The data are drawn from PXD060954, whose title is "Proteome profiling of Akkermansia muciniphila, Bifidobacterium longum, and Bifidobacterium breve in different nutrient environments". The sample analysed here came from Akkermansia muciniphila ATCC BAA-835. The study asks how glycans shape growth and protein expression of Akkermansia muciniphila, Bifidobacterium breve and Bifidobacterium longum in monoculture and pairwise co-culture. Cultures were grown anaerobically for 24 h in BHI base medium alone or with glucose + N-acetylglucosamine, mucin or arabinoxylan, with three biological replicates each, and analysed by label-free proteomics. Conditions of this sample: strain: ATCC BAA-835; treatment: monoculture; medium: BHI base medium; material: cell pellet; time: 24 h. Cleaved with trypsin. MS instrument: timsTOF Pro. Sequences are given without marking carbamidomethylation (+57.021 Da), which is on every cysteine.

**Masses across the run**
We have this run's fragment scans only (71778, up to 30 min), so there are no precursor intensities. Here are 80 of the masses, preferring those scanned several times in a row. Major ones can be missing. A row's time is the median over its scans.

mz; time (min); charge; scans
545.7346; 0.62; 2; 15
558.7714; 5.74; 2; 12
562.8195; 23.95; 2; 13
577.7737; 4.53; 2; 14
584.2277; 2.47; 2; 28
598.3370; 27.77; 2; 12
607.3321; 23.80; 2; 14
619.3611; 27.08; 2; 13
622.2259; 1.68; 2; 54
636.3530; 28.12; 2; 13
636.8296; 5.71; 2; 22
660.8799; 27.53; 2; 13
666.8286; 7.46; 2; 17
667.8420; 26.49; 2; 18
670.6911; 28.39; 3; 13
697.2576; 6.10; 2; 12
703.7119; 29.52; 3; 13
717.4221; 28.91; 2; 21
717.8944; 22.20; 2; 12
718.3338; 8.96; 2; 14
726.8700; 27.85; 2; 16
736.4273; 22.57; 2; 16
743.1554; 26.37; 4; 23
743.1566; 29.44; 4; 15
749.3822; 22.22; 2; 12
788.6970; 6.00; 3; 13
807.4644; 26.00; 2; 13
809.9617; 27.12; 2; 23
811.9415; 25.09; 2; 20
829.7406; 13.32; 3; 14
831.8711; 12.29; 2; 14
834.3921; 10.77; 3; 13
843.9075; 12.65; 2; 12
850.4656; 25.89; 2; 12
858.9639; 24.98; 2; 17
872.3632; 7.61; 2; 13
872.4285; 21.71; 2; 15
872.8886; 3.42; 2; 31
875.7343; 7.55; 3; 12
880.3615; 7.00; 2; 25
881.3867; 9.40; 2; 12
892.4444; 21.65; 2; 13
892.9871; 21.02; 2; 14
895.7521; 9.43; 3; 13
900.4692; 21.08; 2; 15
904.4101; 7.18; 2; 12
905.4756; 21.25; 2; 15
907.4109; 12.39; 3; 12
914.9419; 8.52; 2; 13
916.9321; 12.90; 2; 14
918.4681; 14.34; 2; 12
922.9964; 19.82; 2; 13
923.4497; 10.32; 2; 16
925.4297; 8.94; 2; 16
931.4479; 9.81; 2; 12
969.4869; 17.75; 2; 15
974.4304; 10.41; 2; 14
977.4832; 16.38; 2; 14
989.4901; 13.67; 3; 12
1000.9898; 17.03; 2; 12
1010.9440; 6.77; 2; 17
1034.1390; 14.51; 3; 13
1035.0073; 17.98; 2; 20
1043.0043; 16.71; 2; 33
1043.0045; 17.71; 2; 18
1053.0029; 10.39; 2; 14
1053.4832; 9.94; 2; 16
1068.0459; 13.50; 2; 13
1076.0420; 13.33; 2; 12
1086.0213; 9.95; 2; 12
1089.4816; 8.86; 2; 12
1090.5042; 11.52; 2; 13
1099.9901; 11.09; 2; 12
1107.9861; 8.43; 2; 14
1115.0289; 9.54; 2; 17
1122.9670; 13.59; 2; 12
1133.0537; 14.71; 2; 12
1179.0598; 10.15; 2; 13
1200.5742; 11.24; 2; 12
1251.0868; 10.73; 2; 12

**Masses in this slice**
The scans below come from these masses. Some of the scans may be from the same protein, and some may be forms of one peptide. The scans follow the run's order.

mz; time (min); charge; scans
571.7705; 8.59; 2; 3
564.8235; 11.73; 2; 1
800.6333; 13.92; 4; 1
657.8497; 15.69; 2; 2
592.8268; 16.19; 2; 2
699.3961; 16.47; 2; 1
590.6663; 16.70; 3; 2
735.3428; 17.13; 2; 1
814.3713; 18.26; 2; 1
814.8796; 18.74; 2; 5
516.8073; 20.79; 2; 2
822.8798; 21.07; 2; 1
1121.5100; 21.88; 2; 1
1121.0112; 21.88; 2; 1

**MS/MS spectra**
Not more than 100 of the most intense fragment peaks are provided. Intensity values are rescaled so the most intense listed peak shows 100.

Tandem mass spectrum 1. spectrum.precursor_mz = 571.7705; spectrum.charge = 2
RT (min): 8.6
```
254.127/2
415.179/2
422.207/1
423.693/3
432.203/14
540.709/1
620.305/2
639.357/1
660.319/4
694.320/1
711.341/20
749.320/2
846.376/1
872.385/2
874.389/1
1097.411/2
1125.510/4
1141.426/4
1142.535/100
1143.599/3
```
Match: NRPDLDPCR (0.90)
Protein: TatD-related deoxyribonuclease (Amuc_0988, B2UQT2)
Labelled peaks: y3+ = 432.203; y5+ = 660.319; y7+ = 872.385; b6+ = 711.341; y3-NH3+ = 415.179; b2-NH3+ = 254.127; b6-NH3+ = 694.320; p+ = 1142.535

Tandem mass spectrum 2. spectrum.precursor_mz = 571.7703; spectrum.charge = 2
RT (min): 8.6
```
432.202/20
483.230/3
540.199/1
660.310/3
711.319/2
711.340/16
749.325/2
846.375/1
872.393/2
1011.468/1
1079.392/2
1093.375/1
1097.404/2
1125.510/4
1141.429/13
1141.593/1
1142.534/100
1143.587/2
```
Same precursor as scan 1 and at about the same time. Recurring here: scan 1's b6+, y3+, y5+ and y7+.
Match: NRPDLDPCR (0.90)
Protein: TatD-related deoxyribonuclease (Amuc_0988, B2UQT2)
Labelled peaks: y3+ = 432.202; y5+ = 660.310; y7+ = 872.393; b4+ = 483.230; b6+ = 711.340; y8-NH3+ = 1011.468; p+ = 1142.534

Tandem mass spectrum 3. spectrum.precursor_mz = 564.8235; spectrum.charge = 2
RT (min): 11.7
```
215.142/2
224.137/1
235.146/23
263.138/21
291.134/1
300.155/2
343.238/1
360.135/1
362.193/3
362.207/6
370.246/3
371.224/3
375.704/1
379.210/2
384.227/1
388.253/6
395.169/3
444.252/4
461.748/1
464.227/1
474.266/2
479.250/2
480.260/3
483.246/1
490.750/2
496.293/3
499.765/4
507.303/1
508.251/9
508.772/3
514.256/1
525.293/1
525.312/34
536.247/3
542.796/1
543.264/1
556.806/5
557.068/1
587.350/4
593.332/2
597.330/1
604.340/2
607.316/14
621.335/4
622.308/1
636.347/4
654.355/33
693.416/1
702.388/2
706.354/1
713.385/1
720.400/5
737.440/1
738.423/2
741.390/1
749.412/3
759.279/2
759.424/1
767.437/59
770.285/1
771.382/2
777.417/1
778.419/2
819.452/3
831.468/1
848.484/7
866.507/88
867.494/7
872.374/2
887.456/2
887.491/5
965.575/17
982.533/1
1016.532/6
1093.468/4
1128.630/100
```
Match: YVVIEHQLK (0.99)
Protein: Peptidase M23 (Amuc_0465, B2UNJ1)
Labelled peaks: y3+ = 388.253; y4+ = 525.312; y5+ = 654.355; y6+ = 767.437; y6++ = 384.227; y7+ = 866.507; y8+ = 965.575; b2+ = 263.138; b3+ = 362.207; b6+ = 741.390; b8+ = 982.533; y3-H2O+ = 370.246; y3-NH3+ = 371.224; y4-H2O+ = 507.303; y5-H2O+ = 636.347; b6-H2O++ = 362.193; a2+ = 235.146; p+ = 1128.630; internal HQL = 379.210; internal EHQ = 395.169; internal IEHQ = 508.251
Likely interfering peptide: IEGDKLDLAR (2+), giving b3+ = 300.155; y4+ = 474.266; y5+ = 587.350; b7+ = 771.382; y8+ = 887.491; y9+ = 1016.532

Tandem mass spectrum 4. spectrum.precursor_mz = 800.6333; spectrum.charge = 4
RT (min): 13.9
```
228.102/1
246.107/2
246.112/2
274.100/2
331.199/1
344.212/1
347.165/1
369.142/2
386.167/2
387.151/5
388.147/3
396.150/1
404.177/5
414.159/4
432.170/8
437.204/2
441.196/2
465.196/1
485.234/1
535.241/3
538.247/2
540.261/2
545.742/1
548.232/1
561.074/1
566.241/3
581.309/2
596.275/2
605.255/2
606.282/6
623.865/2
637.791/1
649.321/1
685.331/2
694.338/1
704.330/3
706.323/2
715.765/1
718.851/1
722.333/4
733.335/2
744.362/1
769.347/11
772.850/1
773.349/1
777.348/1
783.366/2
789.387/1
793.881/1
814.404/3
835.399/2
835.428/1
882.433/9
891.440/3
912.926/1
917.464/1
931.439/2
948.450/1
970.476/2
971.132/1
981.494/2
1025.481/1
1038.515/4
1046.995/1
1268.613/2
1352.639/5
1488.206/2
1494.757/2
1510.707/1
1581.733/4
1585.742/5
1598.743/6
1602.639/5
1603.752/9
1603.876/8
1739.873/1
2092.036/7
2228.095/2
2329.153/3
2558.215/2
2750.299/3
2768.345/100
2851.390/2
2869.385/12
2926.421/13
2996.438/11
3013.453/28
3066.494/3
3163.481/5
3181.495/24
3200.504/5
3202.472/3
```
Match: DASGTPLDDVHPVAGGTVVHASANPTHSNYGR (0.90)
Protein: Peptidase M23 (Amuc_0465, B2UNJ1)
Labelled peaks: y5+ = 596.275; y6+ = 733.335; y8+ = 931.439; y12++ = 637.791; y13++ = 706.323; y14+ = 1510.707; y18++ = 912.926; y19++ = 948.450; y21+ = 2092.036; y25+ = 2558.215; y27+ = 2768.345; y28+ = 2869.385; y29+ = 2926.421; y30+ = 3013.453; b3+ = 274.100; b5+ = 432.170; b25+++ = 789.387; y27-H2O+ = 2750.299; y28-H2O+ = 2851.390; y30-NH3+ = 2996.438; y31-H2O+ = 3066.494; b5-H2O+ = 414.159; b11-H2O++ = 545.742; a3+ = 246.107; a5+ = 404.177; internal PLDD = 441.196; internal PLDDV = 540.261

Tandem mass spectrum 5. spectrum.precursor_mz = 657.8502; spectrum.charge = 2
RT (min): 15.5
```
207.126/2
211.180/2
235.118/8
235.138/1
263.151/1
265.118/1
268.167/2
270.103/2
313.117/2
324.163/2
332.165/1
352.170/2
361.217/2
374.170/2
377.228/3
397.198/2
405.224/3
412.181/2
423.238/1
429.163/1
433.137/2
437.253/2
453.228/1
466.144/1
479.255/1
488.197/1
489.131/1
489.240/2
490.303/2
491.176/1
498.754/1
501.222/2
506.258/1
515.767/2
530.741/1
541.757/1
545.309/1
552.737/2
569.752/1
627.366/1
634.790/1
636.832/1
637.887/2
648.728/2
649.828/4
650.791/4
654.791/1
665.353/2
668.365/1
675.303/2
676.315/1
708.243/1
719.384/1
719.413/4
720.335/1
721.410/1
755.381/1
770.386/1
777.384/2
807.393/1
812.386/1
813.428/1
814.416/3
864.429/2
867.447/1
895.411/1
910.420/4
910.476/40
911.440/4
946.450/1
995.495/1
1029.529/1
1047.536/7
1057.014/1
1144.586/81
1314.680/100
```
Match: AVPHPFSQLYR (0.99)
Protein: Peptidase M23 (Amuc_0465, B2UNJ1)
Labelled peaks: y6+ = 813.428; y7+ = 910.476; y8+ = 1047.536; y9+ = 1144.586; b3+ = 268.167; b4+ = 405.224; b8+ = 864.429; y8-H2O+ = 1029.529; a4+ = 377.228

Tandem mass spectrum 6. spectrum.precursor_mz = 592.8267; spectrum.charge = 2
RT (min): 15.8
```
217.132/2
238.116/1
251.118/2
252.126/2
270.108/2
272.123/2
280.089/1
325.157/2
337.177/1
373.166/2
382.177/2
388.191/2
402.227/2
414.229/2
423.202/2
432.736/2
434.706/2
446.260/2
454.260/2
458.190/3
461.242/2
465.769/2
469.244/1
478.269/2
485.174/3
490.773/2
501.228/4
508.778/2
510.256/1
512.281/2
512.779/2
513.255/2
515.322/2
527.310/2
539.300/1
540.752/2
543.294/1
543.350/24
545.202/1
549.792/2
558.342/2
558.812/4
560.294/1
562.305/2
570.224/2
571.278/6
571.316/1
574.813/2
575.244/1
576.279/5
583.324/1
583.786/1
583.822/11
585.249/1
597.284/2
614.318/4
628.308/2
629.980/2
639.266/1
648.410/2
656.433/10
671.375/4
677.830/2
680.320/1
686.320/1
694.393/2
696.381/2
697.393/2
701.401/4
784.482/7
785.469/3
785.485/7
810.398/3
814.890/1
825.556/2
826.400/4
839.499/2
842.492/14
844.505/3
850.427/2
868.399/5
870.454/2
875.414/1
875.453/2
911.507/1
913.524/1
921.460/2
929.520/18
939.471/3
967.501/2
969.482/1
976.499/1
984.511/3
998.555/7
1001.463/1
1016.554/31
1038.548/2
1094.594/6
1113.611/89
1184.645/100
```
Match: APSSGELPSLVK (0.99)
Protein: Peptidase M23 (Amuc_0465, B2UNJ1)
Labelled peaks: y5+ = 543.350; y6+ = 656.433; y7+ = 785.469; y8+ = 842.492; y9+ = 929.520; y10+ = 1016.554; y10++ = 508.778; y11+ = 1113.611; b9+ = 826.400; b10+ = 939.471; b11+ = 1038.548; y9-H2O+ = 911.507; y10-H2O+ = 998.555; b3-H2O+ = 238.116; b4-H2O+ = 325.157; b5-H2O+ = 382.177; b10-H2O+ = 921.460; p-H2O++ = 583.822; p+ = 1184.645; internal PSS = 272.123

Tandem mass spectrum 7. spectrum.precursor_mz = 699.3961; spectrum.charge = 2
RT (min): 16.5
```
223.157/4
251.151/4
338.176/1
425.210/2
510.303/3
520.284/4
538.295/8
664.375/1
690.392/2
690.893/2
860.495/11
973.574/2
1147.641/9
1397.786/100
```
Match: HISSLPVQYVVR (0.90)
Protein: Peptidase M23 (Amuc_0465, B2UNJ1)
Labelled peaks: y5+ = 664.375; y7+ = 860.495; y8+ = 973.574; y10+ = 1147.641; b2+ = 251.151; b3+ = 338.176; b4+ = 425.210; b5+ = 538.295; b5-H2O+ = 520.284; a2+ = 223.157; a5+ = 510.303; p-H2O++ = 690.392; p-NH3++ = 690.893; p+ = 1397.786

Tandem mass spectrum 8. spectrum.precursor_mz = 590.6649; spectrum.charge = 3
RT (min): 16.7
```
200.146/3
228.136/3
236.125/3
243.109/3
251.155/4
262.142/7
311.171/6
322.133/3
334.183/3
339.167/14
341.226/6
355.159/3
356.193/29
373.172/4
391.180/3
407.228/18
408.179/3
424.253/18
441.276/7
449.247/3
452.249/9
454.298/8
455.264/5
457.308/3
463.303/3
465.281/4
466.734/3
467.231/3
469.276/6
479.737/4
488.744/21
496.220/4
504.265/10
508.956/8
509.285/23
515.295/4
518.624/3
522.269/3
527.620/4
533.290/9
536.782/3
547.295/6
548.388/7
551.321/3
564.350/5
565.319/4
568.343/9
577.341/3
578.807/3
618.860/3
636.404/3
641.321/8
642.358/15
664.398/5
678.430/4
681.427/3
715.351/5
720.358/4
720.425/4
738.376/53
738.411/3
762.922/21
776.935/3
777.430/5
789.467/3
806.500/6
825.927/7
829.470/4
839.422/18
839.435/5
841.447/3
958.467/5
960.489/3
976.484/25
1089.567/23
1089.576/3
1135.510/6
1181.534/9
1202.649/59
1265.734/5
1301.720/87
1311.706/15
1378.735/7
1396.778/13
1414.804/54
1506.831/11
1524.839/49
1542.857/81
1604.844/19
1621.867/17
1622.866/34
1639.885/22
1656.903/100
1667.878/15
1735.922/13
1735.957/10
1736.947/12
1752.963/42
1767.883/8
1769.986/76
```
Match: LNQLVLIHTPHLEDK (0.99)
Protein: TatD-related deoxyribonuclease (Amuc_0988, B2UQT2)
Labelled peaks: y2+ = 262.142; y3+ = 391.180; y4+ = 504.265; y5+ = 641.321; y6+ = 738.376; y7+ = 839.422; y8+ = 976.484; y8++ = 488.744; y9+ = 1089.567; y10+ = 1202.649; y11+ = 1301.720; y12+ = 1414.804; y13+ = 1542.857; y14+ = 1656.903; b2+ = 228.136; b3+ = 356.193; b4+ = 469.276; b5+ = 568.343; b6+ = 681.427; y3-H2O+ = 373.172; y6-H2O+ = 720.358; y8-H2O+ = 958.467; y8-H2O++ = 479.737; y11-H2O++ = 642.358; y12-H2O+ = 1396.778; y13-H2O+ = 1524.839; y13-H2O++ = 762.922; y14-NH3+ = 1639.885; b3-NH3+ = 339.167; b4-NH3+ = 452.249; b5-NH3+ = 551.321; b6-NH3+ = 664.398; p+ = 1769.986; internal NQ = 243.109; internal IHTP = 449.247; internal QLVL = 454.298; internal VLIH = 463.303; internal LIHT = 465.281

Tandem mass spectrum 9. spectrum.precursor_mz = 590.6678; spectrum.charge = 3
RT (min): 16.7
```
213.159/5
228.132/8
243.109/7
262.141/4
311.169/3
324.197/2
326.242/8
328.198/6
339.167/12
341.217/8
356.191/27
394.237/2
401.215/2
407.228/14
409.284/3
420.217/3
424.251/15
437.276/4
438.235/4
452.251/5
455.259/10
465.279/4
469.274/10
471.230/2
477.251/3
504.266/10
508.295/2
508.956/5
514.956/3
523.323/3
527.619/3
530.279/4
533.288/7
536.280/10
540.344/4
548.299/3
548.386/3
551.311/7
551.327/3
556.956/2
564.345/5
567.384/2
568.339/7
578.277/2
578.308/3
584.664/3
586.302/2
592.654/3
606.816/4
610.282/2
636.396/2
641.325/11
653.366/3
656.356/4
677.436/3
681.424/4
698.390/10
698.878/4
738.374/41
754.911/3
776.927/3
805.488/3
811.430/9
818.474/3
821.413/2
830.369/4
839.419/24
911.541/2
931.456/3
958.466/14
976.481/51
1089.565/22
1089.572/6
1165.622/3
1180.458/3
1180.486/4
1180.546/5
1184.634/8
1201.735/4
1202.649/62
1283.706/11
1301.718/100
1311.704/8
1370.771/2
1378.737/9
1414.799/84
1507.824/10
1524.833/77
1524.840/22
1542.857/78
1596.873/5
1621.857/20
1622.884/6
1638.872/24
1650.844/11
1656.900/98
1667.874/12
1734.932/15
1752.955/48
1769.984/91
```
The same precursor as scan 8 and at about the same time. Recurring here: scan 8's y7+, y8+, y9+, y10+, y11+, y12+, y13+ and y14+.
Match: LNQLVLIHTPHLEDK (0.99)
Protein: TatD-related deoxyribonuclease (Amuc_0988, B2UQT2)
Labelled peaks: y2+ = 262.141; y4+ = 504.266; y5+ = 641.325; y6+ = 738.374; y7+ = 839.419; y7++ = 420.217; y8+ = 976.481; y9+ = 1089.572; y10+ = 1202.649; y11+ = 1301.718; y12+ = 1414.799; y13+ = 1542.857; y13+++ = 514.956; y14+ = 1656.900; b2+ = 228.132; b3+ = 356.191; b4+ = 469.274; b5+ = 568.339; b6+ = 681.424; y7-H2O+ = 821.413; y8-H2O+ = 958.466; y9-H2O++ = 536.280; y10-H2O+ = 1184.634; y11-H2O+ = 1283.706; y13-H2O+ = 1524.840; y14-H2O+ = 1638.872; b3-NH3+ = 339.167; b4-NH3+ = 452.251; b5-NH3+ = 551.311; b9-NH3++ = 508.295; a3+ = 328.198; p-H2O+++ = 584.664; p+ = 1769.984; internal LV = 213.159; internal NQ = 243.109; internal LVL = 326.242; internal QLV = 341.217; internal NQLV = 455.259; internal LIHT = 465.279

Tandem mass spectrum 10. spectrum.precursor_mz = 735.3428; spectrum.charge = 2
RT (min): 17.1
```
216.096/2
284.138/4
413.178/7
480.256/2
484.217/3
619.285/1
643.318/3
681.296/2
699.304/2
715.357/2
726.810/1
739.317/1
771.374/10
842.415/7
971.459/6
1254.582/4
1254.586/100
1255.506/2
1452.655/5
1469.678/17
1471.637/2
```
Match: SQPWEAGAYGFTR (0.99)
Protein: Peptidase M23 (Amuc_0465, B2UNJ1)
Labelled peaks: y4+ = 480.256; y5+ = 643.318; y7+ = 771.374; y8+ = 842.415; y9+ = 971.459; y11+ = 1254.586; b2+ = 216.096; b6+ = 699.304; y11-NH3++ = 619.285; b6-H2O+ = 681.296; p+ = 1469.678; internal PW = 284.138; internal PWE = 413.178; internal PWEA = 484.217

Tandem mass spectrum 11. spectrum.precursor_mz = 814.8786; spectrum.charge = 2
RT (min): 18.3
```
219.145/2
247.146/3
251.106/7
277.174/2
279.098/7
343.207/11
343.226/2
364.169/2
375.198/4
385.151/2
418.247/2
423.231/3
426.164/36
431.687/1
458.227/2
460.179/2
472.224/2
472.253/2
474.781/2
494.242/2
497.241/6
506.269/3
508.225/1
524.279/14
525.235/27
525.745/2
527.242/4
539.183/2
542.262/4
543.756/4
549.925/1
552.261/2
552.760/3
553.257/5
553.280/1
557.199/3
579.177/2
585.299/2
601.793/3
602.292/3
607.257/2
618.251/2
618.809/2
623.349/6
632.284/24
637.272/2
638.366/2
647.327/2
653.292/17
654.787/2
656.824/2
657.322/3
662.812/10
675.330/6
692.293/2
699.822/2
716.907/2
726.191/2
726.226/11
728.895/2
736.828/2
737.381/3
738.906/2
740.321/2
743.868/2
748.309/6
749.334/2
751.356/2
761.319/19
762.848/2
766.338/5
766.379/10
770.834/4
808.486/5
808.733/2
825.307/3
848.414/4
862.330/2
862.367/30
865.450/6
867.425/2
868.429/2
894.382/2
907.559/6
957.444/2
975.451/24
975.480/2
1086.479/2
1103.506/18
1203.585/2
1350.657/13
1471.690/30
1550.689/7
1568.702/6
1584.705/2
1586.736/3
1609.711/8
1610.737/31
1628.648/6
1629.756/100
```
Match: DYFVQLTECEPAR selected as M+1 (0.99)
Protein: TatD-related deoxyribonuclease (Amuc_0988, B2UQT2)
Labelled peaks: y3+ = 343.207; y4+ = 472.253; y5+ = 632.284; y6+ = 761.319; y7+ = 862.367; y7++ = 431.687; y8+ = 975.451; y9+ = 1103.506; y9++ = 552.261; y10++ = 601.793; y11++ = 675.330; b2+ = 279.098; b3+ = 426.164; b4+ = 525.235; b5+ = 653.292; b6+ = 766.379; b7+ = 867.425; y8-H2O+ = 957.444; y9-NH3+ = 1086.479; y9-NH3++ = 543.756; a2+ = 251.106; a4+ = 497.241; y9++ iso1 = 552.760; y9++ iso2 = 553.257; y10++ iso1 = 602.292; b7+ iso1 = 868.429

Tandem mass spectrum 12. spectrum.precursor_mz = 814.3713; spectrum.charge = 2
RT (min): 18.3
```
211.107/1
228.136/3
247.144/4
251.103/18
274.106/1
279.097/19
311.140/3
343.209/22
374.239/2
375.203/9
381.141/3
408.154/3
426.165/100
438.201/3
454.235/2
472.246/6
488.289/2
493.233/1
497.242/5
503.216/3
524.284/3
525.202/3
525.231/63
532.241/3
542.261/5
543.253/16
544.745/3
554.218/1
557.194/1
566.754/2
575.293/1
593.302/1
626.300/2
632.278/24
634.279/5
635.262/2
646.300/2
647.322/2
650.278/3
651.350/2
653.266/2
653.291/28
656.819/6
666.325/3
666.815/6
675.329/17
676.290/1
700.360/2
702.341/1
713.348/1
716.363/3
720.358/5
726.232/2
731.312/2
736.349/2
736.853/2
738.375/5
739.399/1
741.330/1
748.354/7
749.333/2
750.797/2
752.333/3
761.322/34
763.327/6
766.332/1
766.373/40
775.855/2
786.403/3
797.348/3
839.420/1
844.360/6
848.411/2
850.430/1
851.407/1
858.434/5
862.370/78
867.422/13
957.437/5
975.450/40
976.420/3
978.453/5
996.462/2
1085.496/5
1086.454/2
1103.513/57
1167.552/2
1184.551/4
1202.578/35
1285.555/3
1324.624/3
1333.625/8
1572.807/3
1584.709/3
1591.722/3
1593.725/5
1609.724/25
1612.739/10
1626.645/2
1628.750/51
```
Match: DYFVQLTECEPAR (0.99)
Protein: TatD-related deoxyribonuclease (Amuc_0988, B2UQT2)
Labelled peaks: y3+ = 343.209; y4+ = 472.246; y5+ = 632.278; y6+ = 761.322; y7+ = 862.370; y8+ = 975.450; y9+ = 1103.513; y10+ = 1202.578; y11++ = 675.329; b2+ = 279.097; b3+ = 426.165; b4+ = 525.231; b5+ = 653.291; b6+ = 766.373; b7+ = 867.422; b8+ = 996.462; y4-H2O+ = 454.235; y7-H2O+ = 844.360; y8-H2O+ = 957.437; y9-H2O+ = 1085.496; y9-H2O++ = 543.253; y11-H2O++ = 666.325; y11-NH3++ = 666.815; b3-H2O+ = 408.154; b6-H2O+ = 748.354; b8-H2O+ = 978.453; a2+ = 251.103; a4+ = 497.242; a6+ = 738.375; internal FV = 247.144; internal YF = 311.140; internal FVQ = 375.203

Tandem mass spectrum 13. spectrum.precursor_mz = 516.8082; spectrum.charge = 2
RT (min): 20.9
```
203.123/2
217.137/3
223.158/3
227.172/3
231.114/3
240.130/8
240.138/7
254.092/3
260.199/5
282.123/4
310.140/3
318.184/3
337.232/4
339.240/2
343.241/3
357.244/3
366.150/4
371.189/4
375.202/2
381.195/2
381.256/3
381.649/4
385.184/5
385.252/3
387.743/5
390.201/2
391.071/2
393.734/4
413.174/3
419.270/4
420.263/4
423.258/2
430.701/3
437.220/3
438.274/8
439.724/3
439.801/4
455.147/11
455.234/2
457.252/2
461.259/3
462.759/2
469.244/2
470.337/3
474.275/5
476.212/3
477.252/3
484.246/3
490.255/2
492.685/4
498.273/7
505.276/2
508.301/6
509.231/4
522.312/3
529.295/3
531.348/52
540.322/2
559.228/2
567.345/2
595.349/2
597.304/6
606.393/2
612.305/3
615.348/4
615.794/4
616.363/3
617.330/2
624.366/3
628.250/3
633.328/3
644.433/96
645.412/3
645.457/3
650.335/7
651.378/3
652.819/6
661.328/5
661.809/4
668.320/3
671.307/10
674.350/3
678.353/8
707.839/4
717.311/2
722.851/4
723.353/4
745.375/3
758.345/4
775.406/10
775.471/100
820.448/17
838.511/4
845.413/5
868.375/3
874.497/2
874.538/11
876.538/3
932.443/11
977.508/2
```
Match: GTVMILSALK (0.99)
Protein: TatD-related deoxyribonuclease (Amuc_0988, B2UQT2)
Labelled peaks: y2+ = 260.199; y5+ = 531.348; y6+ = 644.433; y7+ = 775.471; y8+ = 874.538; b6+ = 615.348; b3-H2O+ = 240.138; p-NH3++ = 508.301; internal VM = 231.114

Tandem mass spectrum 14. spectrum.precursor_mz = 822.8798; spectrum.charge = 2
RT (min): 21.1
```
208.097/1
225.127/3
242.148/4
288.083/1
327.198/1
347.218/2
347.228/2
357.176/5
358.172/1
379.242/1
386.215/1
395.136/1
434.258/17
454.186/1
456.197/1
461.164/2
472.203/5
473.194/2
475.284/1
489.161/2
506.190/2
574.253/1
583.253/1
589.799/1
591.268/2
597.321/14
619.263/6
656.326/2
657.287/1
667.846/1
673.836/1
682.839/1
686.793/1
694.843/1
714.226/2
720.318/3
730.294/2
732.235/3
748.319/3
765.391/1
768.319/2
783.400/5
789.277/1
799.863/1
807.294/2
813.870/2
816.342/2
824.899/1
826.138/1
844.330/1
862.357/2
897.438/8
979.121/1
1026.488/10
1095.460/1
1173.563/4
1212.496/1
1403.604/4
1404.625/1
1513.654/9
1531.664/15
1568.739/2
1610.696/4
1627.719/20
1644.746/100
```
Match: LQDDFENWYSSLK (0.99)
Protein: Peptidase M23 (Amuc_0465, B2UNJ1)
Labelled peaks: y3+ = 347.228; y4+ = 434.258; y5+ = 597.321; y6+ = 783.400; y7+ = 897.438; y8+ = 1026.488; y9+ = 1173.563; y11+ = 1403.604; y12+ = 1531.664; b2+ = 242.148; b3+ = 357.176; b4+ = 472.203; b5+ = 619.263; b6+ = 748.319; b7+ = 862.357; y6-H2O+ = 765.391; y12-H2O+ = 1513.654; b2-NH3+ = 225.127; b4-H2O+ = 454.186; b6-H2O+ = 730.294; a6+ = 720.318; p-H2O++ = 813.870; p+ = 1644.746; internal QDDF = 506.190

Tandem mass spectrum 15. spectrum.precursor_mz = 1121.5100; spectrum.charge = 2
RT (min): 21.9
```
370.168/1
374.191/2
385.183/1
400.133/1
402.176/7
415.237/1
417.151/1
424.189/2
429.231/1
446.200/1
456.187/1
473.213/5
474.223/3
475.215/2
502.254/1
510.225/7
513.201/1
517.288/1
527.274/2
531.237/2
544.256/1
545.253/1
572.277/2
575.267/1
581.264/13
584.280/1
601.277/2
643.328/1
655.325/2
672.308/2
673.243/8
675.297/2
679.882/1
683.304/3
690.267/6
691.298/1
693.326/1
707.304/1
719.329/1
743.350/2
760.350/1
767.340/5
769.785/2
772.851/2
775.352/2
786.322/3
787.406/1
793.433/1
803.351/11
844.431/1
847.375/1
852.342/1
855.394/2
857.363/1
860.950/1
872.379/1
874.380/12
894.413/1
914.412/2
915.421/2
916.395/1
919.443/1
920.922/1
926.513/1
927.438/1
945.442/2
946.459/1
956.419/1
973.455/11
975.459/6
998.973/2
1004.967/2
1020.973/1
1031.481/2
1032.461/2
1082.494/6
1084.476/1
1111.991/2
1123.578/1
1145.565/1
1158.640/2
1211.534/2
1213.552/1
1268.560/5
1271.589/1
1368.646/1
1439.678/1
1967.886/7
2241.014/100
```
Match: AMAQAGCLAVGEPAFWAGYDR selected as M+1 (0.99)
Protein: TatD-related deoxyribonuclease (Amuc_0988, B2UQT2)
Labelled peaks: y4+ = 510.225; y5+ = 581.264; y6+ = 767.340; y7+ = 914.412; y9+ = 1082.494; y10+ = 1211.534; y11+ = 1268.560; y18+ = 1967.886; b4+ = 402.176; b5+ = 473.213; b7+ = 690.267; b8+ = 803.351; b9+ = 874.380; b10+ = 973.455; y15-H2O++ = 847.375; b5-NH3+ = 456.187; b6-NH3+ = 513.201; b7-NH3+ = 673.243; b8-NH3+ = 786.322; b9-NH3+ = 857.363; b10-NH3+ = 956.419; a8+ = 775.352; p-H2O++ = 1111.991; p+ = 2241.014; internal QAGC = 417.151; y7+ iso1 = 915.421

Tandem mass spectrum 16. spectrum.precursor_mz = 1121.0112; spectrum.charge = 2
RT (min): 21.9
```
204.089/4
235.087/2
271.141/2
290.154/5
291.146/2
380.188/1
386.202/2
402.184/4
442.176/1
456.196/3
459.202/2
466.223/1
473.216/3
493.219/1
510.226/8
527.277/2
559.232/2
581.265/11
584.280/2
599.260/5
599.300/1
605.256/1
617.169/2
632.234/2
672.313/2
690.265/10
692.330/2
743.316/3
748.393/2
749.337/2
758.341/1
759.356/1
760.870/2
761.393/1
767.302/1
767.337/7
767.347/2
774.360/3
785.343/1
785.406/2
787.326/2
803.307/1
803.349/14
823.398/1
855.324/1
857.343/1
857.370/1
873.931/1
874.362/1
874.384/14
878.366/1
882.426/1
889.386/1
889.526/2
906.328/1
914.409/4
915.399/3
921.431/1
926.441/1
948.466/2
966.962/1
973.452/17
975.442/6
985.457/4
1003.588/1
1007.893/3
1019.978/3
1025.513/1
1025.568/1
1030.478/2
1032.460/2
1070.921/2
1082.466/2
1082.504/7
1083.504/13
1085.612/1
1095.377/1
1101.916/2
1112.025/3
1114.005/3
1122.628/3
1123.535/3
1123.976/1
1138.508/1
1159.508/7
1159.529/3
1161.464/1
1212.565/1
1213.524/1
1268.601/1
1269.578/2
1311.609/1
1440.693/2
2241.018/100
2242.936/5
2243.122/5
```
Match: AMAQAGCLAVGEPAFWAGYDR (0.99)
Protein: TatD-related deoxyribonuclease (Amuc_0988, B2UQT2)
Labelled peaks: y4+ = 510.226; y5+ = 581.265; y6+ = 767.347; y7+ = 914.409; y8+ = 985.457; y9+ = 1082.504; y19++ = 1019.978; b4+ = 402.184; b5+ = 473.216; b7+ = 690.265; b8+ = 803.349; b9+ = 874.384; b10+ = 973.452; b11+ = 1030.478; b12+ = 1159.529; y6-H2O+ = 749.337; y18-H2O++ = 975.442; b5-NH3+ = 456.196; b8-H2O+ = 785.343; b9-NH3+ = 857.370; p-H2O++ = 1112.025; p+ = 2241.018; internal AQA = 271.141

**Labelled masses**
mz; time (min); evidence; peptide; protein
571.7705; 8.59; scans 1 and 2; NRPDLDPCR; TatD-related deoxyribonuclease (B2UQT2)
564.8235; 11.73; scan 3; YVVIEHQLK; Peptidase M23 (B2UNJ1)
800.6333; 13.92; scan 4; DASGTPLDDVHPVAGGTVVHASANPTHSNYGR; Peptidase M23 (B2UNJ1)
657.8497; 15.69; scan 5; AVPHPFSQLYR; Peptidase M23 (B2UNJ1)
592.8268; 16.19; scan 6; APSSGELPSLVK; Peptidase M23 (B2UNJ1)
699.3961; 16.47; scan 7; HISSLPVQYVVR; Peptidase M23 (B2UNJ1)
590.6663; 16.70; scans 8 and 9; LNQLVLIHTPHLEDK; TatD-related deoxyribonuclease (B2UQT2)
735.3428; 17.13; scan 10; SQPWEAGAYGFTR; Peptidase M23 (B2UNJ1)
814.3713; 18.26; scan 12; DYFVQLTECEPAR; TatD-related deoxyribonuclease (B2UQT2)
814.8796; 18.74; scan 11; DYFVQLTECEPAR selected as M+1; TatD-related deoxyribonuclease (B2UQT2)
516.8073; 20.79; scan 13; GTVMILSALK; TatD-related deoxyribonuclease (B2UQT2)
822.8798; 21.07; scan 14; LQDDFENWYSSLK; Peptidase M23 (B2UNJ1)
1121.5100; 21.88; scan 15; AMAQAGCLAVGEPAFWAGYDR selected as M+1; TatD-related deoxyribonuclease (B2UQT2)
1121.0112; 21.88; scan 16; AMAQAGCLAVGEPAFWAGYDR; TatD-related deoxyribonuclease (B2UQT2)

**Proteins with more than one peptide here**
- Scans 1, 2, 8, 9, 11, 12, 13, 15 and 16: 5 peptides of TatD-related deoxyribonuclease (Amuc_0988, B2UQT2). These scans cover residues 21-41, 49-61, 131-145 and 148-166 of its 271 residues.
- Scans 3, 4, 5, 6, 7, 10 and 14: 7 peptides of Peptidase M23 (Amuc_0465, B2UNJ1). These scans cover residues 58-70, 96-136, 189-201, 239-262 and 306-316 of its 347 residues.